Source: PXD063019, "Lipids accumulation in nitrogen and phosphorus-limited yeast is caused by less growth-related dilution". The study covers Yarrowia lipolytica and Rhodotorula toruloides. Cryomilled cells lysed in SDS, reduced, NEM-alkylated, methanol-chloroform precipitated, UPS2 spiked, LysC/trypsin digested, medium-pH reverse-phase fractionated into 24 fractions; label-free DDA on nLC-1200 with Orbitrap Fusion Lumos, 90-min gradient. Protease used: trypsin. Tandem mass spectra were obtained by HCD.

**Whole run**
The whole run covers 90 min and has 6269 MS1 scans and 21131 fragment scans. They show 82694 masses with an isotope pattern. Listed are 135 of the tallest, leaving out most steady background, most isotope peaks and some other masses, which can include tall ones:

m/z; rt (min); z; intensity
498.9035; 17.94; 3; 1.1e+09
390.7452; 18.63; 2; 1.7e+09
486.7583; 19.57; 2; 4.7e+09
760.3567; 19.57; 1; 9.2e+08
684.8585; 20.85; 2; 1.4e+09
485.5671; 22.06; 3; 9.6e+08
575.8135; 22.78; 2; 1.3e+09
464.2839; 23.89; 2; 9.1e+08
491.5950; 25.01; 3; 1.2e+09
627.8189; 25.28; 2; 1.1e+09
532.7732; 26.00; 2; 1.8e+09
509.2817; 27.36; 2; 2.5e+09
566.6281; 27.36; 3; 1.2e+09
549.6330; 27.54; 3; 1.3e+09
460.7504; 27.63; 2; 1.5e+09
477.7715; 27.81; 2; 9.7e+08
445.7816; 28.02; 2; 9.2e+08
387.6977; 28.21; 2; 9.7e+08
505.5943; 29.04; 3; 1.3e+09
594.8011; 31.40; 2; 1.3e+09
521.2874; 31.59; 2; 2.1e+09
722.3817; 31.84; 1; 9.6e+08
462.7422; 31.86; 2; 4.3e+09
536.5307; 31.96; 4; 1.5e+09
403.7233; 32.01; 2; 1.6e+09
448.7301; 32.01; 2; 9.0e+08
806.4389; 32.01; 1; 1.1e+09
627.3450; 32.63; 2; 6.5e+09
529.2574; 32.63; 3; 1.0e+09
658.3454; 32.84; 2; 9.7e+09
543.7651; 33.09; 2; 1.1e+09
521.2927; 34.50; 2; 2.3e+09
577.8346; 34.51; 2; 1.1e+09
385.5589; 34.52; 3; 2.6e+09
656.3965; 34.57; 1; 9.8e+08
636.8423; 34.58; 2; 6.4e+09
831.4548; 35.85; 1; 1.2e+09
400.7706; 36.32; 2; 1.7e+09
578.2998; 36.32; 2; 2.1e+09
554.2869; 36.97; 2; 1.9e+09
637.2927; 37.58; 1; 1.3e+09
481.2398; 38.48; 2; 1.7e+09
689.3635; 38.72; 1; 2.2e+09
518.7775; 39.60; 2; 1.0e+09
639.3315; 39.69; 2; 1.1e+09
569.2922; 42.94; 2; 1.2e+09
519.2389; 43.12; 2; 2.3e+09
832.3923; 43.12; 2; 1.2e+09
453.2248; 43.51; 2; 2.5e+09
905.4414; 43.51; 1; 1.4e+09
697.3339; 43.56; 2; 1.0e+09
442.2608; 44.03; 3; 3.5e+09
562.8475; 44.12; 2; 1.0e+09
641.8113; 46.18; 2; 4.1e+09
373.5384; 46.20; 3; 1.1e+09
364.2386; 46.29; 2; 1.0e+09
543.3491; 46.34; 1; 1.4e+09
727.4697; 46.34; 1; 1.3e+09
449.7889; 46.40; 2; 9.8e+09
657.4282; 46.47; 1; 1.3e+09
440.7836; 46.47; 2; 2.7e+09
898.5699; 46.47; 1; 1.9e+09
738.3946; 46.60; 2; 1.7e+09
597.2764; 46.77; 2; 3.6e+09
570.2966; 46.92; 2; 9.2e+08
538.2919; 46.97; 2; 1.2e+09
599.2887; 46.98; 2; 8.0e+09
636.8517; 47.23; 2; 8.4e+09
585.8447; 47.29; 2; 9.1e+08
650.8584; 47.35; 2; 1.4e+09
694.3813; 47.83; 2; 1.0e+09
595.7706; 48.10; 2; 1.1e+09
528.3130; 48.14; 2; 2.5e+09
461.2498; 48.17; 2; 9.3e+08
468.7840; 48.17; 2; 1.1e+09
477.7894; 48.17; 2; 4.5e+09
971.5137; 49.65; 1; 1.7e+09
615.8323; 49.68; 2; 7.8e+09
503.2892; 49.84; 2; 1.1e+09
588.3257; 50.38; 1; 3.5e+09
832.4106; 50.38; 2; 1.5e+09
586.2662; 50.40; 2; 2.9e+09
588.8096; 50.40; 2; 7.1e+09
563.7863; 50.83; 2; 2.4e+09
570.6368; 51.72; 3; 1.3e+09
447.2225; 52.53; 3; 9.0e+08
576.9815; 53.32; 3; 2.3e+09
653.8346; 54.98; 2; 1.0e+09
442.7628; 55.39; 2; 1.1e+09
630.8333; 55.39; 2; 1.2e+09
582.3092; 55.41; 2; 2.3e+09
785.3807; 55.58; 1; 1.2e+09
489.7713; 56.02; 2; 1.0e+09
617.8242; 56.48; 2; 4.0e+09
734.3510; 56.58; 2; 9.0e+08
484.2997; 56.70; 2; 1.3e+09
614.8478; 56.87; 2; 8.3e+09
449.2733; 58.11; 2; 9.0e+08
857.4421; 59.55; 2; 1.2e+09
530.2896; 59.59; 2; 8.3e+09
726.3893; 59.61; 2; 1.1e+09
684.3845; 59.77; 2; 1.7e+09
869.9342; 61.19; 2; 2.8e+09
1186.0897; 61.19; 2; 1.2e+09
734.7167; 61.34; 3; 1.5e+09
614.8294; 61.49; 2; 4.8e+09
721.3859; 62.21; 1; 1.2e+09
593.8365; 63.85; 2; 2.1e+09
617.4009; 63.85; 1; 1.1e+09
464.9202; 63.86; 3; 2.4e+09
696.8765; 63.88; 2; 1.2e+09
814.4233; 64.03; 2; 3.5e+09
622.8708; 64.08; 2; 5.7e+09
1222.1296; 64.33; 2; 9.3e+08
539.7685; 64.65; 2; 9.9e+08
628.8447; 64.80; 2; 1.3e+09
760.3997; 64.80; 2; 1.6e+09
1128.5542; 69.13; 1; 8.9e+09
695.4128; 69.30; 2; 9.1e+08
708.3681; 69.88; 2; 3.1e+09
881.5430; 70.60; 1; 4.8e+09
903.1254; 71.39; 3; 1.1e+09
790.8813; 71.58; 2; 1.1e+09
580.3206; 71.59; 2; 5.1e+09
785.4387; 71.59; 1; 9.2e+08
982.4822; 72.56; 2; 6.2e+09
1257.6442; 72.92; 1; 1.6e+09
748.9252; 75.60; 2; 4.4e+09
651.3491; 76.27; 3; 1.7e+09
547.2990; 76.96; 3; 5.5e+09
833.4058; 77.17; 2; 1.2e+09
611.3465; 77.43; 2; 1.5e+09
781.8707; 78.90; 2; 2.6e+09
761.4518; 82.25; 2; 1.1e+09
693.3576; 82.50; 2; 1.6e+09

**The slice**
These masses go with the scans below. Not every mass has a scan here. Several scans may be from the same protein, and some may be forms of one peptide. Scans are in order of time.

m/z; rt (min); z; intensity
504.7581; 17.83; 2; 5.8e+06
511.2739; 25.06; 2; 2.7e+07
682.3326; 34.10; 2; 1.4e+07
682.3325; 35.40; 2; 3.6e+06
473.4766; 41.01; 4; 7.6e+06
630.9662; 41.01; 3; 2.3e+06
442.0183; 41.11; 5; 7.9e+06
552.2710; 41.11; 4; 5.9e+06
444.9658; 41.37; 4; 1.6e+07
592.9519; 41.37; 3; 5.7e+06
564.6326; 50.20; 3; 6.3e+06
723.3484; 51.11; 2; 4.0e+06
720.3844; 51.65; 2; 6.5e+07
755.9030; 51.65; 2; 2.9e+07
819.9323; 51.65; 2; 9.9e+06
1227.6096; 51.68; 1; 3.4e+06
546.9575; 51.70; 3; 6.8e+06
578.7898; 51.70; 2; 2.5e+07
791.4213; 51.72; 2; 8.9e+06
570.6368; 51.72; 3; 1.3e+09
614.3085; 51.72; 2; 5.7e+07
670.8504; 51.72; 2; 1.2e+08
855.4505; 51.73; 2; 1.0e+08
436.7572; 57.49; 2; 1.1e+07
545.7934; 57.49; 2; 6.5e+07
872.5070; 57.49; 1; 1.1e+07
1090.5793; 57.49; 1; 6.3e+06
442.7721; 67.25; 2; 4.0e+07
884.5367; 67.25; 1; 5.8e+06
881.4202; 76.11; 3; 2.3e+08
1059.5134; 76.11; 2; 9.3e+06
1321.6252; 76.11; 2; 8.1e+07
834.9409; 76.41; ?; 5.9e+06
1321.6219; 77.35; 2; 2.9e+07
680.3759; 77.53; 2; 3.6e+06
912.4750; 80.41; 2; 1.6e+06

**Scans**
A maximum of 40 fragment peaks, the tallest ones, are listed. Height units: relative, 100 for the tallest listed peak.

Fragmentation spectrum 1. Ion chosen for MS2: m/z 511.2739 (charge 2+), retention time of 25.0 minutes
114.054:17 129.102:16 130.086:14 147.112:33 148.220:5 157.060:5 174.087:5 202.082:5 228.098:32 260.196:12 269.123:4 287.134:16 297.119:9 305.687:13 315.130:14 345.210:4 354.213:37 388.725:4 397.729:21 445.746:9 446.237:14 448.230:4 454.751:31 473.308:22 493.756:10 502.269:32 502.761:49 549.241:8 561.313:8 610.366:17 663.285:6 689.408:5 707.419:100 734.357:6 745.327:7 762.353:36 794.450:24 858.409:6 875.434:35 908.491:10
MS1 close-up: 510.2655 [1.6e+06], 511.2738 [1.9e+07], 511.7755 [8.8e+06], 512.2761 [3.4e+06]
Matched peaks: {"114.054": "b1", "129.102": "y1-H2O", "130.086": "y1-NH3", "147.112": "y1", "174.087": "int NS-CO", "202.082": "int NS", "228.098": "b2", "260.196": "y2", "287.134": "a3", "297.119": "b3-H2O", "305.687": "y6++", "315.130": "b3", "354.213": "y7++", "388.725": "y8-H2O++", "397.729": "y8++", "445.746": "y9-H2O++", "446.237": "y9-NH3++", "448.230": "int PHGGV", "454.751": "y9++", "473.308": "y5", "502.269": "precursor-H2O++", "502.761": "precursor-NH3++", "549.241": "b5", "561.313": "int PHGGVL", "610.366": "y6", "663.285": "b7", "707.419": "y7", "734.357": "a8", "745.327": "b8-NH3", "762.353": "b8", "794.450": "y8", "858.409": "b9-NH3", "875.434": "b9", "908.491": "y9"}
Peptide: (+42.01)-ANSPHGGVLK
Match confidence: very strong
Lower-ranked matches: -
From: Sulfate adenylyltransferase (MET3, A0A061AY81)

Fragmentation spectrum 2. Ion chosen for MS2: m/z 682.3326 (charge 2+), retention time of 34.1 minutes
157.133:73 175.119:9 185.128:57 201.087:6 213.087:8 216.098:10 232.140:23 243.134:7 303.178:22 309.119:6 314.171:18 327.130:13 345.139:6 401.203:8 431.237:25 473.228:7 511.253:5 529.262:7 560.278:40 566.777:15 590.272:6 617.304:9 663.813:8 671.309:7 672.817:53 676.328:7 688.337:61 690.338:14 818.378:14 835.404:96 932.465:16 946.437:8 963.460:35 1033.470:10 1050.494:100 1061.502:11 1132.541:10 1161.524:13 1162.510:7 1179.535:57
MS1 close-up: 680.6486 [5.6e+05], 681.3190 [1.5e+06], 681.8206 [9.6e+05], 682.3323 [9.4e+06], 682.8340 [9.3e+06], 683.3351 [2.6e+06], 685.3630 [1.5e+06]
Matched peaks: {"157.133": "a2", "175.119": "y1", "185.128": "b2", "216.098": "int SQ", "232.140": "y2", "243.134": "int LE", "303.178": "y3", "314.171": "b3", "327.130": "int ESQ-H2O", "345.139": "int ESQ", "401.203": "b4", "431.237": "y4", "511.253": "b5-H2O", "529.262": "b5", "560.278": "y5", "590.272": "y10++", "671.309": "y6-NH3", "676.328": "b6", "688.337": "y6", "818.378": "y7-NH3", "835.404": "y7", "946.437": "y8-NH3", "963.460": "y8", "1033.470": "y9-NH3", "1050.494": "y9", "1161.524": "y10-H2O", "1162.510": "y10-NH3", "1179.535": "y10"}
Peptide: ALESQFQQ(+0.98)QAGR
Match confidence: strong
Lower-ranked matches: -
From: Sulfate adenylyltransferase (MET3, A0A061AY81)

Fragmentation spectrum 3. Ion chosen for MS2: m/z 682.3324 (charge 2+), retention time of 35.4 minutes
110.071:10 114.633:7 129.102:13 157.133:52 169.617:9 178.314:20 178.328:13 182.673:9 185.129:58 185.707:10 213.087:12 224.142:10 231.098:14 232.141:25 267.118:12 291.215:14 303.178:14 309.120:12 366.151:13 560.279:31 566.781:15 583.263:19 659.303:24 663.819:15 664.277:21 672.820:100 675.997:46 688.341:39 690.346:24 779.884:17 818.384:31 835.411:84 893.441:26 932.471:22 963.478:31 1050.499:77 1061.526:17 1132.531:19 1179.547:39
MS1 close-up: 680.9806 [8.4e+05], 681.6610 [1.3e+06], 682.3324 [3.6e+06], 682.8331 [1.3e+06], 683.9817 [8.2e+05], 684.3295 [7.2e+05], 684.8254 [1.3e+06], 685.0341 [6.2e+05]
The same precursor as scan 2. A modification may sit on another residue here, which would move the fragments between the two sites. The peaks in common include scan 2's y2, y3, y5, y6, y7, y8, y9 and y10.
Matched peaks: {"157.133": "a2", "185.129": "b2", "232.141": "y2", "303.178": "y3", "560.279": "y5", "659.303": "b6-NH3", "688.341": "y6", "818.384": "y7-NH3", "835.411": "y7", "963.478": "y8", "1050.499": "y9", "1132.531": "b10", "1179.547": "y10"}
Peptide: ALESQFQQQ(+0.98)AGR
Match confidence: weak
Lower-ranked matches: ALESQFQQ(+0.98)QAGR (weak)
Localization is not certain.
From: Sulfate adenylyltransferase (MET3, A0A061AY81)

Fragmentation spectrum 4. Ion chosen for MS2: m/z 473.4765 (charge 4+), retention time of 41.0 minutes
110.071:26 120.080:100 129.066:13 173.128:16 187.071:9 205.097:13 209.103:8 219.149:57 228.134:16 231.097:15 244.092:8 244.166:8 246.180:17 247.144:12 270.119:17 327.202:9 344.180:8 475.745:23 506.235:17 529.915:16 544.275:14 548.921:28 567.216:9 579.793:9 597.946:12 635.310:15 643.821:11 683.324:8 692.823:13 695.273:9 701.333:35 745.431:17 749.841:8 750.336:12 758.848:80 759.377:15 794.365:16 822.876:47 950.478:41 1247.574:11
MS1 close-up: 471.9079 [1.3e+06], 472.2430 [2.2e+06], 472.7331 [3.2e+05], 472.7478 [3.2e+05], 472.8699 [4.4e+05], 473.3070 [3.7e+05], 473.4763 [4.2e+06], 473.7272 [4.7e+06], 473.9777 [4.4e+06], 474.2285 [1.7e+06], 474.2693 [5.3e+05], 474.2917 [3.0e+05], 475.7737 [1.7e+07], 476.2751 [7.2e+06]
Matched peaks: {"110.071": "imm. H", "120.080": "imm. F", "129.066": "int GA", "187.071": "int AD", "205.097": "int FG", "209.103": "int AH", "219.149": "a2", "244.092": "int DQ", "247.144": "b2", "270.119": "y2", "475.745": "y8++", "506.235": "y13+++", "529.915": "y14+++", "544.275": "y9++", "548.921": "y15+++", "579.793": "y10++", "597.946": "y16+++", "635.310": "y11-NH3++", "643.821": "y11++", "683.324": "y5", "692.823": "y12-NH3++", "701.333": "y12++", "749.841": "y13-H2O++", "750.336": "y13-NH3++", "758.848": "y13++", "794.365": "y14++", "822.876": "y15++", "950.478": "y8"}
Peptide: VFGADDQAHPAVHYLHN
Match confidence: very strong
Lower-ranked matches: -
From: Sulfate adenylyltransferase (MET3, A0A061AY81)

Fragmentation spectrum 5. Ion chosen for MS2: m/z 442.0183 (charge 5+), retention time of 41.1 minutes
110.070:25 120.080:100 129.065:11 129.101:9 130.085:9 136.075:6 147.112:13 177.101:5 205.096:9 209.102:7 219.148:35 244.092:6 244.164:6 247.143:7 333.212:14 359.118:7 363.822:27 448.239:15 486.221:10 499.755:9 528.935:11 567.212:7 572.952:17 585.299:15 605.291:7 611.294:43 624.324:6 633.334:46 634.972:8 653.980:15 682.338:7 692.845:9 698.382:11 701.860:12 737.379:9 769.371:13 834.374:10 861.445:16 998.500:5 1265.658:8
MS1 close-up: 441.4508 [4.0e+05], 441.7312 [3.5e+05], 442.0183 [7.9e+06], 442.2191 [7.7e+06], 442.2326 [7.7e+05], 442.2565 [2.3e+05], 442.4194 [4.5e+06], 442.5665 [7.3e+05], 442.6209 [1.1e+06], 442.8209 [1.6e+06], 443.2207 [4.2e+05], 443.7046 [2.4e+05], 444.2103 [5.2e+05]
Relative to scan 4, this peptide measures about 315.18 Da heavier. Recurring here: that scan's b2. Shifted by that mass, divided by the ion's charge: that scan's y2 to 585.299 (y5 here), y5 to 998.500 (y8 here), y8 to 1265.658 (y11 here), y8++ to 633.334 (y11++ here), y9++ to 701.860 (y12++ here).
Matched peaks: {"110.070": "imm. H", "120.080": "imm. F", "129.065": "int GA", "129.101": "y1-H2O", "130.085": "y1-NH3", "136.075": "imm. Y", "147.112": "y1", "177.101": "int FG-CO", "205.096": "int FG", "209.102": "int AH", "219.148": "a2", "244.092": "int DQ", "247.143": "b2", "333.212": "y3", "359.118": "int DDQ", "448.239": "y4", "499.755": "y8++", "572.952": "y15+++", "585.299": "y5", "611.294": "y16+++", "624.324": "y11-H2O++", "633.334": "y11++", "634.972": "y17+++", "653.980": "y18+++", "698.382": "y6", "701.860": "y12++", "737.379": "y13++", "861.445": "y7", "998.500": "y8", "1265.658": "y11"}
Peptide: VFGADDQAHPAVHYLHN(+0.98)SVK
Match confidence: very strong
Lower-ranked matches: -
From: Sulfate adenylyltransferase (MET3, A0A061AY81)

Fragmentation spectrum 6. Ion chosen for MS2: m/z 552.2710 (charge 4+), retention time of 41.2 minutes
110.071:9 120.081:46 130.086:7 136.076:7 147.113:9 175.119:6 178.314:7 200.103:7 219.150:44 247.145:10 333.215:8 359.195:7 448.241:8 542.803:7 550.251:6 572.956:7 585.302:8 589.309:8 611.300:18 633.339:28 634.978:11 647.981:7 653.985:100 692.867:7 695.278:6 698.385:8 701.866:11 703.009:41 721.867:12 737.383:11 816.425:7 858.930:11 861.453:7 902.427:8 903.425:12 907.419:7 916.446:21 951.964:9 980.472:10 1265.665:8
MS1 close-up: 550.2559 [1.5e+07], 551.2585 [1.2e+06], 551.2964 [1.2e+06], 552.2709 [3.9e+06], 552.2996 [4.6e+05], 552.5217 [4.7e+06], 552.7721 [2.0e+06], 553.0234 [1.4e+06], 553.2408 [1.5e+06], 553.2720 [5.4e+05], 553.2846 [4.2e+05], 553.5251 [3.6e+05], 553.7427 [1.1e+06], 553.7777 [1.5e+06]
Same neutral mass as scan 5, at another charge and at about the same time. The peaks in common include scan 5's y11, y11++, y12++, y13++, y15+++, y16+++, y17+++ and y18+++.
Matched peaks: {"110.071": "imm. H", "120.081": "imm. F", "130.086": "y1-NH3", "136.076": "imm. Y", "147.113": "y1", "200.103": "int QA", "219.150": "a2", "247.145": "b2", "333.215": "y3", "448.241": "y4", "572.956": "y15+++", "585.302": "y5", "611.300": "y16+++", "633.339": "y11++", "634.978": "y17+++", "653.985": "y18+++", "692.867": "y12-H2O++", "698.385": "y6", "701.866": "y12++", "703.009": "y19+++", "737.383": "y13++", "858.930": "y15++", "861.453": "y7", "916.446": "y16++", "951.964": "y17++", "980.472": "y18++", "1265.665": "y11"}
Peptide: VFGADDQAHPAVHYLHN(+0.98)SVK
Match confidence: very strong
Lower-ranked matches: -
From: Sulfate adenylyltransferase (MET3, A0A061AY81)

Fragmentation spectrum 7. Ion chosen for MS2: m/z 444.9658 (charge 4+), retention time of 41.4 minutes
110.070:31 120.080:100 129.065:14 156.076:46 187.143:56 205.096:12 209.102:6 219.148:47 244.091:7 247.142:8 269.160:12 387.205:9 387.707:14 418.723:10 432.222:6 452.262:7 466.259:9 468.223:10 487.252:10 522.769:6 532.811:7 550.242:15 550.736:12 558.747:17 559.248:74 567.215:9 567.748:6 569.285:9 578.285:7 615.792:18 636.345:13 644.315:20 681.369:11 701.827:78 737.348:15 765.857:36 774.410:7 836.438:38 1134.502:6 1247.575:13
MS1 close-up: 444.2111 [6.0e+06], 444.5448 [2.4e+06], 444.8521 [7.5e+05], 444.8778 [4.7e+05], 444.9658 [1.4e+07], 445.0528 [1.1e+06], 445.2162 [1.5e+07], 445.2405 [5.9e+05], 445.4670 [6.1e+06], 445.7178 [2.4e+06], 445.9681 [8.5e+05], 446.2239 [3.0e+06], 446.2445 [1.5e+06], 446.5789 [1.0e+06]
Compared with scan 4, this peptide measures about 114.04 Da lighter. Recurring here: scan 4's b2. Shifted by that mass, divided by the ion's charge: that scan's y2 to 156.076 (y1 here), y5 to 569.285 (y4 here), y8 to 836.438 (y7 here), y8++ to 418.723 (y7++ here), y9++ to 487.252 (y8++ here).
Matched peaks: {"110.070": "imm. H", "120.080": "imm. F", "129.065": "int GA", "156.076": "y1", "205.096": "int FG", "209.102": "int AH", "219.148": "a2", "244.091": "int DQ", "247.142": "b2", "269.160": "y2", "418.723": "y7++", "432.222": "y3", "468.223": "y12+++", "487.252": "y8++", "522.769": "y9++", "569.285": "y4", "578.285": "y10-NH3++", "644.315": "y11++", "681.369": "int PAVHYL", "701.827": "y12++", "737.348": "y13++", "765.857": "y14++", "836.438": "y7"}
Peptide: VFGADDQAHPAVHYLH
Match confidence: very strong
Lower-ranked matches: -
From: Sulfate adenylyltransferase (MET3, A0A061AY81)

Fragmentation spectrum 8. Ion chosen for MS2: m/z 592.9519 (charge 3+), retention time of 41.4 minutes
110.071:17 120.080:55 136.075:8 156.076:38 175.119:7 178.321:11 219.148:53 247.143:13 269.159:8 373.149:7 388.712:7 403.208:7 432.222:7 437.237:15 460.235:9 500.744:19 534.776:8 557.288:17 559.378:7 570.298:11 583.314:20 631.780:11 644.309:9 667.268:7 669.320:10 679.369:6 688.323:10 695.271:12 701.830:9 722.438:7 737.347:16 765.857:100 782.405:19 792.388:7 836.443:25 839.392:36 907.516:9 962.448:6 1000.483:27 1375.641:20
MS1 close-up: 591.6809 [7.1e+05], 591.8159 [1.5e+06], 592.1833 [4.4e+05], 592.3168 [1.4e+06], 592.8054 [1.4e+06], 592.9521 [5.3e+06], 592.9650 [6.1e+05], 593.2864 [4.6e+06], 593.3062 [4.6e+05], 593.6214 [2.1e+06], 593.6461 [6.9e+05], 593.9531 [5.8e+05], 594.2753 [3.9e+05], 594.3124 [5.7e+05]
The same neutral mass as scan 7, in a different charge state and at about the same time. Shared peaks include scan 7's y1, y2, y3, y7, y11++, y12++, y13++ and y14++.
Matched peaks: {"110.071": "imm. H", "120.080": "imm. F", "136.075": "imm. Y", "156.076": "y1", "219.148": "a2", "247.143": "b2", "269.159": "y2", "432.222": "y3", "644.309": "y11++", "701.830": "y12++", "737.347": "y13++", "765.857": "y14++", "836.443": "y7", "839.392": "y15++"}
Peptide: VFGADDQAHPAVHYLH
Match confidence: very strong
Lower-ranked matches: -
From: Sulfate adenylyltransferase (MET3, A0A061AY81)

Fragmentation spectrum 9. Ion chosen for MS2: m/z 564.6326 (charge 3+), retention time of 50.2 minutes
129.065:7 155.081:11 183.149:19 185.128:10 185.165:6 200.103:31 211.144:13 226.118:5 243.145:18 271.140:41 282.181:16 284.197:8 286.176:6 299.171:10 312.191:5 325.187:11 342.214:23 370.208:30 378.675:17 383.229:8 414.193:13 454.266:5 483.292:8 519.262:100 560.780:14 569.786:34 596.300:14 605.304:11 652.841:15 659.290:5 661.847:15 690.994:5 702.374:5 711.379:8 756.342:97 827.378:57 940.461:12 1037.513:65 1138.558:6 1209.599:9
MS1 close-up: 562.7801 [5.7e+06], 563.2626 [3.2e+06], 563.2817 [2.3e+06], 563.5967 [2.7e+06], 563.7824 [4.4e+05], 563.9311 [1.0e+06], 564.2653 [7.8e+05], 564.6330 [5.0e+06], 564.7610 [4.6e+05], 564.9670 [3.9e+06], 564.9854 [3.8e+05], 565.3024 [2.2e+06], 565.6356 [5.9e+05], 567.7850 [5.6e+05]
Matched peaks: {"129.065": "b2", "183.149": "int PI-CO", "185.128": "int IA", "200.103": "b3", "211.144": "int PI", "243.145": "a4", "271.140": "b4", "282.181": "int PIA", "284.197": "int AVI", "286.176": "int IAT", "299.171": "int GAAV", "312.191": "int TPI", "342.214": "a5", "370.208": "b5", "378.675": "y6++", "383.229": "int IATP", "414.193": "y7++", "483.292": "b6", "519.262": "y9++", "560.780": "y10-H2O++", "569.786": "y10++", "596.300": "y11-H2O++", "605.304": "y11++", "652.841": "y12-H2O++", "659.290": "y5", "661.847": "y12++", "702.374": "y13-H2O++", "711.379": "y13++", "756.342": "y6", "827.378": "y7", "940.461": "y8", "1037.513": "y9", "1138.558": "y10", "1209.599": "y11"}
Peptide: AGAAVIATPIAPYD(-18.01)HSR
Match confidence: weak
Lower-ranked matches: AGAAVIATPIAPYDHS(-18.01)R (weak)
Localization is not certain.
From: Sulfate adenylyltransferase (MET3, A0A061AY81)

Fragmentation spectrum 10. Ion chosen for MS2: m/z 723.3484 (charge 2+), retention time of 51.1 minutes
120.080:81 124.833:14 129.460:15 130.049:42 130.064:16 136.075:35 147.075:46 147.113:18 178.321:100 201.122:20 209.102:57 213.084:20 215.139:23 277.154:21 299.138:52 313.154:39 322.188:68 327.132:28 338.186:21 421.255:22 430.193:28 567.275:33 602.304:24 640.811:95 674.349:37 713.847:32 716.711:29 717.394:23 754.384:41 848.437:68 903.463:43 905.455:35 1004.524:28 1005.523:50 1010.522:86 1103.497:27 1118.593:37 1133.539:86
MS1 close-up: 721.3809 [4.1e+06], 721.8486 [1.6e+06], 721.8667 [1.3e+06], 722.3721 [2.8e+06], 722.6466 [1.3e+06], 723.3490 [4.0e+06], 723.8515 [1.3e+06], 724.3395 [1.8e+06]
Matched peaks: {"120.080": "imm. F", "209.102": "b2", "313.154": "y2", "322.188": "b3", "421.255": "b4", "567.275": "b13++", "640.811": "b14++", "848.437": "b9", "905.455": "b10", "1133.539": "b13"}
Peptide: AHIVQNGGAGGGNFF
Match confidence: very strong
Lower-ranked matches: -
From: Sulfate adenylyltransferase (MET3, A0A061AY81)

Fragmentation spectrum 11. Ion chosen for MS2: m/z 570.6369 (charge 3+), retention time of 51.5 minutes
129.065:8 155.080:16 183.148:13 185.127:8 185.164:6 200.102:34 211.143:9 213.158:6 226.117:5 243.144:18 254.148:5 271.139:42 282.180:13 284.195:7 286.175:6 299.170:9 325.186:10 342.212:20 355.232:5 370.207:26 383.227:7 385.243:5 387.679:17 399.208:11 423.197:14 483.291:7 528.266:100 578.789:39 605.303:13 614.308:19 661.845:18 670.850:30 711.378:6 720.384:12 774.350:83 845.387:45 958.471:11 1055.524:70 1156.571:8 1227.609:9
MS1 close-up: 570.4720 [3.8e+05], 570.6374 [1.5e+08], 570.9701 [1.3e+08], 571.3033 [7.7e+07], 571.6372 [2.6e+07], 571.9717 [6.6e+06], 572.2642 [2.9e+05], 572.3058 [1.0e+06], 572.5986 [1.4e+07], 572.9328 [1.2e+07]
Matched peaks: {"129.065": "b2", "183.148": "int PI-CO", "185.127": "int IA", "185.164": "int VI-CO", "200.102": "b3", "211.143": "int PI", "213.158": "int VI", "243.144": "a4", "271.139": "b4", "282.180": "int PIA", "284.195": "int AVI", "286.175": "int IAT", "299.170": "int GAAV", "342.212": "a5", "355.232": "int AAVI", "370.207": "b5", "383.227": "int IATP", "385.243": "int VIAT", "387.679": "y6++", "399.208": "y3", "423.197": "y7++", "483.291": "b6", "528.266": "y9++", "578.789": "y10++", "605.303": "y11-H2O++", "614.308": "y11++", "661.845": "y12-H2O++", "670.850": "y12++", "711.378": "y13-H2O++", "720.384": "y13++", "774.350": "y6", "845.387": "y7", "958.471": "y8", "1055.524": "y9", "1156.571": "y10", "1227.609": "y11"}
Peptide: AGAAVIATPIAPYDHSR
Match confidence: very strong
Lower-ranked matches: -
From: Sulfate adenylyltransferase (MET3, A0A061AY81)

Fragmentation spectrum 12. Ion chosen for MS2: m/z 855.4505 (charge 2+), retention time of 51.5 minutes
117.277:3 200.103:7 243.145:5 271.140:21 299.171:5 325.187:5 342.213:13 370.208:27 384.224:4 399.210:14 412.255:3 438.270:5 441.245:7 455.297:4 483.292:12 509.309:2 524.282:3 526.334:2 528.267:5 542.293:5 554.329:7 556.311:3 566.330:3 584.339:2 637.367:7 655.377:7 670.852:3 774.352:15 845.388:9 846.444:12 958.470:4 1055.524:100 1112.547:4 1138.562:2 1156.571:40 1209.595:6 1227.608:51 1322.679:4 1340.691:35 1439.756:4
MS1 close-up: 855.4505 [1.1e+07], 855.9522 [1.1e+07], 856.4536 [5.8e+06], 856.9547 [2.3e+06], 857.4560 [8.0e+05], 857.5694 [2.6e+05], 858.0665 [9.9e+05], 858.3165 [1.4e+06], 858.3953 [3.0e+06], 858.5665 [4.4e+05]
Same neutral mass as scan 11, at another charge and at about the same time. The peaks in common include scan 11's y6, y7, y8, y9, y9++, y10, y11 and y12++.
Matched peaks: {"200.103": "b3", "243.145": "a4", "271.140": "b4", "299.171": "int GAAV", "342.213": "a5", "370.208": "b5", "399.210": "y3", "455.297": "a6", "483.292": "b6", "526.334": "a7", "528.267": "y9++", "542.293": "int PIAPY", "554.329": "b7", "637.367": "b8-H2O", "655.377": "b8", "670.852": "y12++", "774.352": "y6", "845.388": "y7", "846.444": "precursor-H2O++", "958.470": "y8", "1055.524": "y9", "1138.562": "y10-H2O", "1156.571": "y10", "1209.595": "y11-H2O", "1227.608": "y11", "1322.679": "y12-H2O", "1340.691": "y12", "1439.756": "y13"}
Peptide: AGAAVIATPIAPYDHSR
Match confidence: very strong
Lower-ranked matches: -
From: Sulfate adenylyltransferase (MET3, A0A061AY81)

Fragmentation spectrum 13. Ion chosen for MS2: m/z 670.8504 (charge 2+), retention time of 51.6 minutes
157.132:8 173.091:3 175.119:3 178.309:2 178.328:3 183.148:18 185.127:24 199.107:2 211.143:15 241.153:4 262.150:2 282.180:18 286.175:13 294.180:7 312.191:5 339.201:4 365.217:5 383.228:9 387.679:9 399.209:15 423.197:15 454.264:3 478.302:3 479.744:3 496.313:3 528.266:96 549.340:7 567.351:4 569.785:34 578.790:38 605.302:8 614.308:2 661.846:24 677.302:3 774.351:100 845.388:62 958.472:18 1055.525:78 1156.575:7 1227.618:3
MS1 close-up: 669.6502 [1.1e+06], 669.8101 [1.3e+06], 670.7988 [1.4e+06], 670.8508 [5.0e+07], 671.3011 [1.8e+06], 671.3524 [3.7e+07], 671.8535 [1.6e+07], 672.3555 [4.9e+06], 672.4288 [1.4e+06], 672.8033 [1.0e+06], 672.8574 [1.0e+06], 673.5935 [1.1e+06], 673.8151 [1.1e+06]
Against scan 12, this peptide measures about 369.20 Da lighter. The two peak together, so the shorter may have broken off the longer in the ion source. The peaks in common include that scan's y3, y6, y7, y8, y9, y9++, y10 and y11. Shifted by that mass: scan 12's b7 to 185.127 (b2 here), b8 to 286.175 (b3 here).
Matched peaks: {"157.132": "a2", "173.091": "int AT", "175.119": "y1", "183.148": "int PI-CO", "185.127": "b2", "199.107": "int TP", "211.143": "int PI", "262.150": "y2", "282.180": "int PIA", "286.175": "b3", "294.180": "int TPI-H2O", "312.191": "int TPI", "365.217": "b4-H2O", "383.228": "b4", "387.679": "y6++", "399.209": "y3", "423.197": "y7++", "478.302": "b5-H2O", "479.744": "y8++", "496.313": "b5", "528.266": "y9++", "549.340": "b6-H2O", "567.351": "b6", "569.785": "y10-H2O++", "578.790": "y10++", "605.302": "y11-H2O++", "614.308": "y11++", "661.846": "precursor-H2O++", "677.302": "y5", "774.351": "y6", "845.388": "y7", "958.472": "y8", "1055.525": "y9", "1156.575": "y10", "1227.618": "y11"}
Peptide: IATPIAPYDHSR
Match confidence: very strong
Lower-ranked matches: -
From: Sulfate adenylyltransferase (MET3, A0A061AY81)

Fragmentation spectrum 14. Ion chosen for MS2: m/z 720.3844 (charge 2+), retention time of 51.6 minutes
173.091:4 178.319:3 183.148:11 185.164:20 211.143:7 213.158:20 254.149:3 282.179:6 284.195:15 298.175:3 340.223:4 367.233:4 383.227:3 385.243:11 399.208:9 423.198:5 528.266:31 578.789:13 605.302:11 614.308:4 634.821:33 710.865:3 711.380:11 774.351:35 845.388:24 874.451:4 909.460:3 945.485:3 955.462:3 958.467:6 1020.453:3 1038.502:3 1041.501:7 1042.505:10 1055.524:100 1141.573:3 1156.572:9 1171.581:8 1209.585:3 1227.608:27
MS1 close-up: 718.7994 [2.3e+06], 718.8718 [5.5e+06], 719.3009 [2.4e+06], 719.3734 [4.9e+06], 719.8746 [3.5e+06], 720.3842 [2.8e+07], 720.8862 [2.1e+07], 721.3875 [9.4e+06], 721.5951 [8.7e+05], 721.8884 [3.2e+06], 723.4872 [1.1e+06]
Against scan 13, this peptide measures about 99.07 Da heavier. The peaks in common include that scan's y7++, y8, y9, y9++, y10, y10++, y11 and y11++. Moved by the same mass: that scan's b2 to 284.195 (b3 here), b3 to 385.243 (b4 here).
Matched peaks: {"173.091": "int AT", "183.148": "int PI-CO", "185.164": "a2", "211.143": "int PI", "213.158": "b2", "282.179": "int PIA", "284.195": "b3", "367.233": "b4-H2O", "383.227": "int IATP", "385.243": "b4", "399.208": "y3", "423.198": "y7++", "528.266": "y9++", "578.789": "y10++", "605.302": "y11-H2O++", "614.308": "y11++", "711.380": "precursor-H2O++", "774.351": "y6", "845.388": "y7", "958.467": "y8", "1038.502": "y9-NH3", "1055.524": "y9", "1156.572": "y10", "1227.608": "y11"}
Peptide: VIATPIAPYDHSR
Match confidence: very strong
Lower-ranked matches: -
From: Sulfate adenylyltransferase (MET3, A0A061AY81)

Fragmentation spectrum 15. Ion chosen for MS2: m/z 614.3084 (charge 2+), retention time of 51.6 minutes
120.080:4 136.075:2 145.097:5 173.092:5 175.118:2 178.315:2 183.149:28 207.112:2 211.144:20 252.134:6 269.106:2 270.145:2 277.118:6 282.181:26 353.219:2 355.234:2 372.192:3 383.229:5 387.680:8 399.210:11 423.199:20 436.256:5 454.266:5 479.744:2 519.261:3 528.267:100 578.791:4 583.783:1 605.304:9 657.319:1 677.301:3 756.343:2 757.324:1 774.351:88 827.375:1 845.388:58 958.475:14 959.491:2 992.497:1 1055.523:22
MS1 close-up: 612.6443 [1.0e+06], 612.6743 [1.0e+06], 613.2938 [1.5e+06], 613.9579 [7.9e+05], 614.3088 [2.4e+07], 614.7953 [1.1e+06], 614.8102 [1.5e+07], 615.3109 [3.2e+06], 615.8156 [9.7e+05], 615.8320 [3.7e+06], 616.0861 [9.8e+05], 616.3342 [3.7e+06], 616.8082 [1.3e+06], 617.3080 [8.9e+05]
Against scan 13, this peptide measures about 113.08 Da lighter. The two peak together, so the shorter may have broken off the longer in the ion source. Shared peaks include that scan's y6++, y7, y7++, y8, y8++, y9, y9++ and y10++. Moved by the same mass: scan 13's b3 to 173.092 (b2 here), b4 to 270.145 (b3 here), b5 to 383.229 (b4 here), b6 to 454.266 (b5 here).
Matched peaks: {"136.075": "imm. Y", "145.097": "a2", "173.092": "b2", "175.118": "y1", "183.149": "int PI-CO", "211.144": "int PI", "252.134": "b3-H2O", "270.145": "b3", "282.181": "int PIA", "355.234": "a4", "383.229": "b4", "387.680": "y6++", "399.210": "y3", "423.199": "y7++", "436.256": "b5-H2O", "454.266": "b5", "479.744": "y8++", "519.261": "y9-H2O++", "528.267": "y9++", "578.791": "y10++", "605.304": "precursor-H2O++", "657.319": "int PIAPYD", "677.301": "y5", "756.343": "y6-H2O", "757.324": "y6-NH3", "774.351": "y6", "827.375": "y7-H2O", "845.388": "y7", "958.475": "y8", "1055.523": "y9"}
Peptide: ATPIAPYDHSR
Match confidence: very strong
Lower-ranked matches: -
From: Sulfate adenylyltransferase (MET3, A0A061AY81)

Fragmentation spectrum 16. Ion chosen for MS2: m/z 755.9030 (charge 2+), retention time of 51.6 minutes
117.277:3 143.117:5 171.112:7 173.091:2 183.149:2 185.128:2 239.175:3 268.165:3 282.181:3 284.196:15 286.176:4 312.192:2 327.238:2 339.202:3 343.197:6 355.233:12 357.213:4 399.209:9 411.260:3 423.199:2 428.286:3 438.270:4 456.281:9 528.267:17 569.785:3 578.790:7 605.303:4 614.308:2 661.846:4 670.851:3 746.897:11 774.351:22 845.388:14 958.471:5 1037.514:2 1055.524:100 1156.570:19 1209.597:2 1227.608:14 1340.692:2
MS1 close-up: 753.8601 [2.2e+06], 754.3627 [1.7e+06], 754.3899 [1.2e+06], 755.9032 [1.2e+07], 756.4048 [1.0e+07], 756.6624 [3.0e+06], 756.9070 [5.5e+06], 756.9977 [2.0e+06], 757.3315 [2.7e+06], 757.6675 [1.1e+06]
Relative to scan 14, the neutral mass is about 71.04 Da heavier. The two peak together, so the shorter may have broken off the longer in the ion source. Recurring here: scan 14's y7++, y8, y9, y9++, y10, y10++, y11 and y11++. Moved by the same mass: that scan's b2 to 284.196 (b3 here), b3 to 355.233 (b4 here), b4 to 456.281 (b5 here).
Matched peaks: {"143.117": "a2", "171.112": "b2", "173.091": "int AT", "185.128": "int IA", "268.165": "int IAT-H2O", "282.181": "int PIA", "284.196": "b3", "286.176": "int IAT", "312.192": "int TPI", "327.238": "a4", "355.233": "b4", "399.209": "y3", "423.199": "y7++", "428.286": "a5", "438.270": "b5-H2O", "456.281": "b5", "528.267": "y9++", "569.785": "y10-H2O++", "578.790": "y10++", "605.303": "y11-H2O++", "614.308": "y11++", "661.846": "y12-H2O++", "670.851": "y12++", "746.897": "precursor-H2O++", "774.351": "y6", "845.388": "y7", "958.471": "y8", "1037.514": "y9-H2O", "1055.524": "y9", "1156.570": "y10", "1209.597": "y11-H2O", "1227.608": "y11", "1340.692": "y12"}
Peptide: AVIATPIAPYDHSR
Match confidence: very strong
Lower-ranked matches: -
From: Sulfate adenylyltransferase (MET3, A0A061AY81)

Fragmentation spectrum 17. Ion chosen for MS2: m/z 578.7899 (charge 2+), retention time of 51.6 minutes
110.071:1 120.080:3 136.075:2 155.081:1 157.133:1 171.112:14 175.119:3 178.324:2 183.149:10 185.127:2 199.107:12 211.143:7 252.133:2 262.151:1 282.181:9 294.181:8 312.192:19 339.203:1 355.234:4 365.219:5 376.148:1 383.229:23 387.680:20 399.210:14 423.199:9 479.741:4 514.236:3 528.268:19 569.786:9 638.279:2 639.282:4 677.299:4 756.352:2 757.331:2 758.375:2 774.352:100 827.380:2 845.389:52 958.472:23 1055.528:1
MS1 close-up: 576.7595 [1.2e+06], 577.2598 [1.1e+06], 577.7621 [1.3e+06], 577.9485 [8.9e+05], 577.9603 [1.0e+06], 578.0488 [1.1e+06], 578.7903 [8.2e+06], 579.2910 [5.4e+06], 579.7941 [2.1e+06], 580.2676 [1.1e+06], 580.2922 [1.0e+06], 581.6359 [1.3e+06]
Relative to scan 15, this peptide measures about 71.04 Da lighter. The two peak together, so the shorter may have broken off the longer in the ion source. Shared peaks include scan 15's y6, y6++, y7, y7++, y8, y8++, y9 and y9++. Moved by the same mass: that scan's b3 to 199.107 (b2 here), b4 to 312.192 (b3 here), b5 to 383.229 (b4 here).
Matched peaks: {"110.071": "imm. H", "136.075": "imm. Y", "157.133": "int IA-CO", "171.112": "a2", "175.119": "y1", "183.149": "int PI-CO", "185.127": "int IA", "199.107": "b2", "211.143": "int PI", "262.151": "y2", "282.181": "int PIA", "294.181": "b3-H2O", "312.192": "b3", "355.234": "a4", "365.219": "b4-H2O", "376.148": "int PYD", "383.229": "b4", "387.680": "y6++", "399.210": "y3", "423.199": "y7++", "479.741": "y8++", "514.236": "y4", "528.268": "y9++", "569.786": "precursor-H2O++", "677.299": "y5", "757.331": "y6-NH3", "758.375": "b7", "774.352": "y6", "827.380": "y7-H2O", "845.389": "y7", "958.472": "y8", "1055.528": "y9"}
Peptide: TPIAPYDHSR
Match confidence: very strong
Lower-ranked matches: -
From: Sulfate adenylyltransferase (MET3, A0A061AY81)

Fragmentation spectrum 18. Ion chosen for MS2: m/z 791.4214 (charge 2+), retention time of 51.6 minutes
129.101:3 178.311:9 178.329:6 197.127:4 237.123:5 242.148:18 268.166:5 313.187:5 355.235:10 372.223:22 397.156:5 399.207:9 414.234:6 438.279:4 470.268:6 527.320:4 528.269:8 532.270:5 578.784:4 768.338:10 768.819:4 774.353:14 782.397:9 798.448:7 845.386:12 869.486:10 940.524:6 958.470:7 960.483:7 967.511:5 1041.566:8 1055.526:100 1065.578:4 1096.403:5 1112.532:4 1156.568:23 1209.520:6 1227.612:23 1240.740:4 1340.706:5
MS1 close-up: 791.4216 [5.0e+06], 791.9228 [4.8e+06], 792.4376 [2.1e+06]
Against scan 16, this peptide measures about 71.04 Da heavier. Shared peaks include that scan's y7, y8, y9, y9++, y10, y10++, y11 and y12. Moved by the same mass: scan 16's b2 to 242.148 (b3 here), b3 to 355.235 (b4 here), b5 to 527.320 (b6 here).
Matched peaks: {"242.148": "b3", "355.235": "b4", "399.207": "y3", "527.320": "b6", "528.269": "y9++", "578.784": "y10++", "774.353": "y6", "845.386": "y7", "958.470": "y8", "1055.526": "y9", "1156.568": "y10", "1227.612": "y11", "1340.706": "y12"}
Peptide: AAVIATPIAPYDHSR
Match confidence: very strong
Lower-ranked matches: -
From: Sulfate adenylyltransferase (MET3, A0A061AY81)

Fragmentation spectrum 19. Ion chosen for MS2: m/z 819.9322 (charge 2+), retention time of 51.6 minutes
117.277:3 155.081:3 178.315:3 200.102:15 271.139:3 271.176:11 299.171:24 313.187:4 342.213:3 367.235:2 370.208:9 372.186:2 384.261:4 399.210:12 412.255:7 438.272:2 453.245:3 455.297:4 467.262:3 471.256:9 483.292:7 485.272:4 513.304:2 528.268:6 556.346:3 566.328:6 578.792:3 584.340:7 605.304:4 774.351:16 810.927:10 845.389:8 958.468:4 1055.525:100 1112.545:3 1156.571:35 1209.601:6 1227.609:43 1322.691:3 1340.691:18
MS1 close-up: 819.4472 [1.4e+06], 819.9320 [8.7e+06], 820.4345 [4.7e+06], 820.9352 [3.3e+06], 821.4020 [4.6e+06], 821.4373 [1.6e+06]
Relative to scan 18, the neutral mass is about 57.02 Da heavier. The peaks in common include scan 18's y7, y8, y9, y9++, y10, y10++, y11 and y12. Moved by the same mass: scan 18's b3 to 299.171 (b4 here), b4 to 412.255 (b5 here), b6 to 584.340 (b7 here).
Matched peaks: {"200.102": "b3", "271.176": "a4", "299.171": "b4", "384.261": "a5", "399.210": "y3", "412.255": "b5", "455.297": "a6", "483.292": "b6", "528.268": "y9++", "556.346": "a7", "566.328": "b7-H2O", "578.792": "y10++", "584.340": "b7", "605.304": "y11-H2O++", "774.351": "y6", "810.927": "precursor-H2O++", "845.389": "y7", "958.468": "y8", "1055.525": "y9", "1156.571": "y10", "1209.601": "y11-H2O", "1227.609": "y11", "1322.691": "y12-H2O", "1340.691": "y12"}
Peptide: GAAVIATPIAPYDHSR
Match confidence: very strong
Lower-ranked matches: -
From: Sulfate adenylyltransferase (MET3, A0A061AY81)

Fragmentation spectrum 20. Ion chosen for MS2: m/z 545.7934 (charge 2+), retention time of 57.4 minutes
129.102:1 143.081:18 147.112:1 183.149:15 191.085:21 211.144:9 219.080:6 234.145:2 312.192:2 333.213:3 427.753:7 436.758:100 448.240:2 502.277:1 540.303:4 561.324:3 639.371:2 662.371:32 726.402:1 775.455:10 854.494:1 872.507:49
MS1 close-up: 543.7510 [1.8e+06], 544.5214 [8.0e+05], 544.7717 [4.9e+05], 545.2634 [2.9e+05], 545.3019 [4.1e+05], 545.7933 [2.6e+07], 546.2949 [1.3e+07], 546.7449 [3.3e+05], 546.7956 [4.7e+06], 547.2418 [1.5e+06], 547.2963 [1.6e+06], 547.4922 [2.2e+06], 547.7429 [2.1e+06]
Matched peaks: {"129.102": "y1-H2O", "147.112": "y1", "183.149": "int PI-CO", "191.085": "a2", "211.144": "int PI", "219.080": "b2", "234.145": "y2", "312.192": "int PIT", "333.213": "y3", "427.753": "y8-H2O++", "436.758": "y8++", "448.240": "y4", "502.277": "y9++", "540.303": "int PITLD", "561.324": "y5", "639.371": "int PITLDV", "662.371": "y6", "775.455": "y7", "854.494": "y8-H2O", "872.507": "y8"}
Peptide: SMPITLDVSK
Match confidence: very strong
Lower-ranked matches: -
From: Sulfate adenylyltransferase (MET3, A0A061AY81)

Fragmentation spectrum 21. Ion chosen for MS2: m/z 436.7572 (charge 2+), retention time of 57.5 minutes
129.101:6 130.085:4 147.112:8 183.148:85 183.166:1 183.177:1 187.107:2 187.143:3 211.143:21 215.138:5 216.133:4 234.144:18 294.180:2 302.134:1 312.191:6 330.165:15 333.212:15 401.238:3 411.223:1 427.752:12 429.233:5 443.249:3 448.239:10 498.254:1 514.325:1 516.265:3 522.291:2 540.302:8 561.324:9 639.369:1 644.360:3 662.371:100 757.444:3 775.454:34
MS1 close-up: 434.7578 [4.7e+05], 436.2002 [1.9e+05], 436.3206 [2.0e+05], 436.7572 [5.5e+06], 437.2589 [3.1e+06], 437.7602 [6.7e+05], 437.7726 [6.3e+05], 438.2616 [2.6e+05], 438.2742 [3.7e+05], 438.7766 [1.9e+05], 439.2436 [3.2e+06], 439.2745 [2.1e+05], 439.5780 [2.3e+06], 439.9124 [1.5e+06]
Against scan 20, the neutral mass is about 218.07 Da lighter. The peaks in common include that scan's y1, y2, y3, y4, y5, y6 and y7.
Matched peaks: {"129.101": "y1-H2O", "130.085": "y1-NH3", "147.112": "y1", "183.148": "a2", "187.107": "int VS", "187.143": "int IT-CO", "211.143": "b2", "215.138": "int IT", "216.133": "y2-H2O", "234.144": "y2", "294.180": "b3-H2O", "302.134": "int DVS", "312.191": "b3", "330.165": "int TLD", "333.212": "y3", "427.752": "precursor-H2O++", "429.233": "int TLDV", "443.249": "int ITLD", "448.239": "y4", "522.291": "b5-H2O", "540.302": "b5", "561.324": "y5", "639.369": "b6", "644.360": "y6-H2O", "662.371": "y6", "757.444": "y7-H2O", "775.454": "y7"}
Peptide: PITLDVSK
Match confidence: very strong
Lower-ranked matches: -
From: Sulfate adenylyltransferase (MET3, A0A061AY81)

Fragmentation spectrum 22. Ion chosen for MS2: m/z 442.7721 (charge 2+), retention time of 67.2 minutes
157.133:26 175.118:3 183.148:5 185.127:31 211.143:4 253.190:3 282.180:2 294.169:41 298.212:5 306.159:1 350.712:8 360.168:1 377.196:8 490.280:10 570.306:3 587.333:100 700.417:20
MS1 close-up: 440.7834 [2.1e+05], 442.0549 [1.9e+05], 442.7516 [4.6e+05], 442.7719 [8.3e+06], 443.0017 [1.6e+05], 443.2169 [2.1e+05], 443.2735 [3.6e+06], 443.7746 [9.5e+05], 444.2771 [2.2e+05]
Matched peaks: {"157.133": "a2", "175.118": "y1", "183.148": "int LP-CO", "185.127": "b2", "211.143": "int LP", "282.180": "int PLA", "294.169": "y5++", "298.212": "b3", "306.159": "y2", "350.712": "y6++", "360.168": "y3-NH3", "377.196": "y3", "490.280": "y4", "570.306": "y5-NH3", "587.333": "y5", "700.417": "y6"}
Peptide: ALLPLAMR
Match confidence: very strong
Lower-ranked matches: -
From: Sulfate adenylyltransferase (MET3, A0A061AY81)

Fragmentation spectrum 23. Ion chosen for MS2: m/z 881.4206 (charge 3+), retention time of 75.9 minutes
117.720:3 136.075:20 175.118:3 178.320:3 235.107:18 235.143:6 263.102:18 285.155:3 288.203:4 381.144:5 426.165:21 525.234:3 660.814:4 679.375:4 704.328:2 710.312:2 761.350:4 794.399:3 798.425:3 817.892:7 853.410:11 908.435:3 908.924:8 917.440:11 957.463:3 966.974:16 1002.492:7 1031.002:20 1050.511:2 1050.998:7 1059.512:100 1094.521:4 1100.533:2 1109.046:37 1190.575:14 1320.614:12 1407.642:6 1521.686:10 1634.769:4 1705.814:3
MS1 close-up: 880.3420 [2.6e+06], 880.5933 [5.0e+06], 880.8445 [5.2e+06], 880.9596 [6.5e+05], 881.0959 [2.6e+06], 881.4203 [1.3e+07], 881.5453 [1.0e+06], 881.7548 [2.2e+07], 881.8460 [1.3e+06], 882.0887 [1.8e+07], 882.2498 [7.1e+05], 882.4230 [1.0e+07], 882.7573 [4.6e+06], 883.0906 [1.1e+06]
Matched peaks: {"136.075": "imm. Y", "175.118": "y1", "235.107": "a2", "263.102": "b2", "285.155": "int VGGA", "288.203": "y2", "426.165": "b3", "525.234": "b4", "660.814": "y10++", "679.375": "y5", "704.328": "y11++", "710.312": "b7", "761.350": "y12++", "794.399": "y6", "817.892": "y13++", "853.410": "y14++", "908.435": "y15-H2O++", "908.924": "y15-NH3++", "917.440": "y15++", "957.463": "y7", "966.974": "y16++", "1002.492": "y17++", "1031.002": "y18++", "1050.511": "y19-H2O++", "1050.998": "y19-NH3++", "1059.512": "y19++", "1094.521": "y8", "1100.533": "y20-NH3++", "1109.046": "y20++", "1190.575": "y21++", "1320.614": "y10", "1407.642": "y11", "1521.686": "y12", "1634.769": "y13", "1705.814": "y14"}
Peptide: DFYVGGAVQAINSPEHYDYVELR
Match confidence: very strong
Lower-ranked matches: -
From: Sulfate adenylyltransferase (MET3, A0A061AY81)

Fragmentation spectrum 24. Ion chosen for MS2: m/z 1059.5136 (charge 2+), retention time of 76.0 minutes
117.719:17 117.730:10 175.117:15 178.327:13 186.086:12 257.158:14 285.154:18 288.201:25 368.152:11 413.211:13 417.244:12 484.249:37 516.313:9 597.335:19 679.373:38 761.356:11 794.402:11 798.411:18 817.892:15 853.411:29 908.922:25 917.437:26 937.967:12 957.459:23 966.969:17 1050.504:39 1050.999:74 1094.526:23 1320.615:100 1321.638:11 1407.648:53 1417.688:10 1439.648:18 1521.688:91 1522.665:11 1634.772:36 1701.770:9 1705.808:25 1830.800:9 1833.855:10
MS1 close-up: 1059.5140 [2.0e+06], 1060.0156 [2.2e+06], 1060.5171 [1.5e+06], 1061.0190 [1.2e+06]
Relative to scan 23, this peptide measures about 524.23 Da lighter. The two peak together, so the shorter may have broken off the longer in the ion source. The peaks in common include that scan's y12, y12++, y13, y13++, y14, y14++, y15++ and y16++. Shifted by that mass: scan 23's b7 to 186.086 (b3 here).
Matched peaks: {"175.117": "y1", "186.086": "b3", "257.158": "a4", "285.154": "b4", "288.201": "y2", "413.211": "b5", "417.244": "y3", "484.249": "b6", "516.313": "y4", "597.335": "b7", "679.373": "y5", "761.356": "y12++", "794.402": "y6", "798.411": "b9", "817.892": "y13++", "853.411": "y14++", "908.922": "y15-NH3++", "917.437": "y15++", "957.459": "y7", "966.969": "y16++", "1050.504": "precursor-H2O++", "1050.999": "precursor-NH3++", "1094.526": "y8", "1320.615": "y10", "1407.648": "y11", "1439.648": "b14", "1521.688": "y12", "1634.772": "y13", "1701.770": "b16", "1705.808": "y14", "1830.800": "b17", "1833.855": "y15"}
Peptide: GGAVQAINSPEHYDYVELR
Match confidence: very strong
Lower-ranked matches: -
From: Sulfate adenylyltransferase (MET3, A0A061AY81)

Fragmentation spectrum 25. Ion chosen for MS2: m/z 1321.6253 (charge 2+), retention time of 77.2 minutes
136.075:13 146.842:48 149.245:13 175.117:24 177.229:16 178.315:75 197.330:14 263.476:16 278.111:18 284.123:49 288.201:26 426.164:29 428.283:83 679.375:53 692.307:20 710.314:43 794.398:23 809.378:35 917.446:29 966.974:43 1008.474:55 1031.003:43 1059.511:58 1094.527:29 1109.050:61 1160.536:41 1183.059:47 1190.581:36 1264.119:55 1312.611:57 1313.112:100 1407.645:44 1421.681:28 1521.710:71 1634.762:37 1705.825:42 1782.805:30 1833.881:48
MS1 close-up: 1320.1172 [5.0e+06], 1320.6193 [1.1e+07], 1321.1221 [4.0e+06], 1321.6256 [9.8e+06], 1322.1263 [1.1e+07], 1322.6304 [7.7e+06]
The same neutral mass as scan 23, at another charge. The peaks in common include scan 23's y13, y14, y15++, y16++, y18++, y19++, y20++ and y21++.
Matched peaks: {"136.075": "imm. Y", "175.117": "y1", "288.201": "y2", "426.164": "b3", "679.375": "y5", "692.307": "b7-H2O", "710.314": "b7", "794.398": "y6", "809.378": "b8", "917.446": "y15++", "966.974": "y16++", "1008.474": "b10", "1031.003": "y18++", "1059.511": "y19++", "1094.527": "y8", "1109.050": "y20++", "1190.581": "y21++", "1264.119": "y22++", "1312.611": "precursor-H2O++", "1313.112": "precursor-NH3++", "1407.645": "y11", "1521.710": "y12", "1634.762": "y13", "1705.825": "y14", "1833.881": "y15"}
Peptide: DFYVGGAVQAINSPEHYDYVELR
Match confidence: very strong
Lower-ranked matches: -
From: Sulfate adenylyltransferase (MET3, A0A061AY81)

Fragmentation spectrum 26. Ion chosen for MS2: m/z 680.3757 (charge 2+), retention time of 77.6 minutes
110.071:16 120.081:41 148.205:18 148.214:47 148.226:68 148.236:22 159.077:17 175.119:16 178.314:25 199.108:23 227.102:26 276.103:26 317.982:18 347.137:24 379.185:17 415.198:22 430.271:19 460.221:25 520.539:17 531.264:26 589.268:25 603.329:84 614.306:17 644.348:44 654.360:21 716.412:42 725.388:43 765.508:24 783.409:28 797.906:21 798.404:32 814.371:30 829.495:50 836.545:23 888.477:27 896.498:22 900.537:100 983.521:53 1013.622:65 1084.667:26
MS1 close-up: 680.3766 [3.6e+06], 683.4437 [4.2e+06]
Matched peaks: {"175.119": "y1", "276.103": "b3", "347.137": "b4", "460.221": "b5", "531.264": "b6", "603.329": "y5", "644.348": "b7", "716.412": "y6", "829.495": "y7", "900.537": "y8", "1013.622": "y9", "1084.667": "y10"}
Peptide: GM(+15.99)AALALLPLAM(+15.99)R
Match confidence: very strong
Lower-ranked matches: -
From: Sulfate adenylyltransferase (MET3, A0A061AY81)

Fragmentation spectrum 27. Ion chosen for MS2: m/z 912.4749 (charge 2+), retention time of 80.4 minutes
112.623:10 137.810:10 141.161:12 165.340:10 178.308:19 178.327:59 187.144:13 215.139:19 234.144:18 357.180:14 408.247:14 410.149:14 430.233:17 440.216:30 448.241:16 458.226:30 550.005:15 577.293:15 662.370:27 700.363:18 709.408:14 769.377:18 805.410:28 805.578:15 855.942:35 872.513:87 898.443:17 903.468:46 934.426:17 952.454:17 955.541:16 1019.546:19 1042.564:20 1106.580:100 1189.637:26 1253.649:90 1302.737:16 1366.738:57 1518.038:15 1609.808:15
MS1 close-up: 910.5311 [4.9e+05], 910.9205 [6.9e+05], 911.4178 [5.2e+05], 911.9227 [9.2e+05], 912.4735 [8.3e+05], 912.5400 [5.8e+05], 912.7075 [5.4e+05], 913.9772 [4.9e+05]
Relative to scan 20, this peptide measures about 733.36 Da heavier. Recurring here: that scan's y2, y4, y6 and y8. Moved by the same mass: scan 20's b2 to 952.454 (b9 here).
Matched peaks: {"187.144": "a2", "215.139": "b2", "234.144": "y2", "357.180": "int DGAL", "430.233": "y4-H2O", "440.216": "b5-H2O", "448.241": "y4", "458.226": "b5", "662.370": "y6", "700.363": "b7-H2O", "805.410": "b8", "855.942": "y16++", "872.513": "y8", "903.468": "precursor-H2O++", "934.426": "b9-H2O", "952.454": "b9", "1019.546": "y9", "1106.580": "y10", "1253.649": "y11", "1302.737": "y12-CH4SO", "1366.738": "y12", "1609.808": "y15"}
Peptide: LTDGALFSM(+15.99)PITLDVSK
Match confidence: very strong
Lower-ranked matches: -
From: Sulfate adenylyltransferase (MET3, A0A061AY81)

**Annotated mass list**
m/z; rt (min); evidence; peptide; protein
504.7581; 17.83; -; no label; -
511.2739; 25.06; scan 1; (+42.01)-ANSPHGGVLK; MET3
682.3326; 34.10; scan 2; ALESQFQQ(+0.98)QAGR; MET3
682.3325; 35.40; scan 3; ALESQFQQQ(+0.98)AGR (site uncertain); MET3
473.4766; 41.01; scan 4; VFGADDQAHPAVHYLHN; MET3
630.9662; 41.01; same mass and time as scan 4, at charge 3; VFGADDQAHPAVHYLHN; MET3
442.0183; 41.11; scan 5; VFGADDQAHPAVHYLHN(+0.98)SVK; MET3
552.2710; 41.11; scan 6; VFGADDQAHPAVHYLHN(+0.98)SVK; MET3
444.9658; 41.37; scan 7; VFGADDQAHPAVHYLH; MET3
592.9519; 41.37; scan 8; VFGADDQAHPAVHYLH; MET3
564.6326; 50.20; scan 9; AGAAVIATPIAPYD(-18.01)HSR (site uncertain); MET3
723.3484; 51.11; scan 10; AHIVQNGGAGGGNFF; MET3
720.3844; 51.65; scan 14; VIATPIAPYDHSR; MET3
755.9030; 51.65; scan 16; AVIATPIAPYDHSR; MET3
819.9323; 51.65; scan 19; GAAVIATPIAPYDHSR; MET3
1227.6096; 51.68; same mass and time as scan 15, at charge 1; ATPIAPYDHSR; MET3
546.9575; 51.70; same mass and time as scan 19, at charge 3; GAAVIATPIAPYDHSR; MET3
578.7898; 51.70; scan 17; TPIAPYDHSR; MET3
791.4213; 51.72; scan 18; AAVIATPIAPYDHSR; MET3
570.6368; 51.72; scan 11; AGAAVIATPIAPYDHSR; MET3
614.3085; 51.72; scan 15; ATPIAPYDHSR; MET3
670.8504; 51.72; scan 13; IATPIAPYDHSR; MET3
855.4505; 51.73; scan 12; AGAAVIATPIAPYDHSR; MET3
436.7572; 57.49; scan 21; PITLDVSK; MET3
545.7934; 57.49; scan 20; SMPITLDVSK; MET3
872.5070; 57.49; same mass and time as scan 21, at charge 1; PITLDVSK; MET3
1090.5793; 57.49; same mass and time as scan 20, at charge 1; SMPITLDVSK; MET3
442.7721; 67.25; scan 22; ALLPLAMR; MET3
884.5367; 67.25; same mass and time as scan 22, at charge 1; ALLPLAMR; MET3
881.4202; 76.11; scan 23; DFYVGGAVQAINSPEHYDYVELR; MET3
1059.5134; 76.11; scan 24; GGAVQAINSPEHYDYVELR; MET3
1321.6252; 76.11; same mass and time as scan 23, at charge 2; DFYVGGAVQAINSPEHYDYVELR; MET3
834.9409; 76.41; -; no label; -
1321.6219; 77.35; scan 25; DFYVGGAVQAINSPEHYDYVELR; MET3
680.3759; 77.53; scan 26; GM(+15.99)AALALLPLAM(+15.99)R; MET3
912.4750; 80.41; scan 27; LTDGALFSM(+15.99)PITLDVSK; MET3

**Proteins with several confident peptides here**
- Scans 1, 2, 3, 4, 5, 6, 7, 8, 9, 10, 11, 12, 13, 14, 15, 16, 17, 18, 19, 20, 21, 22, 23, 24, 25, 26 and 27: 21 peptides of Sulfate adenylyltransferase (MET3, A0A061AY81). These scans cover residues 2-11, 73-89, 134-176, 255-267, 416-427, 469-485 and 490-504 of its 579 residues.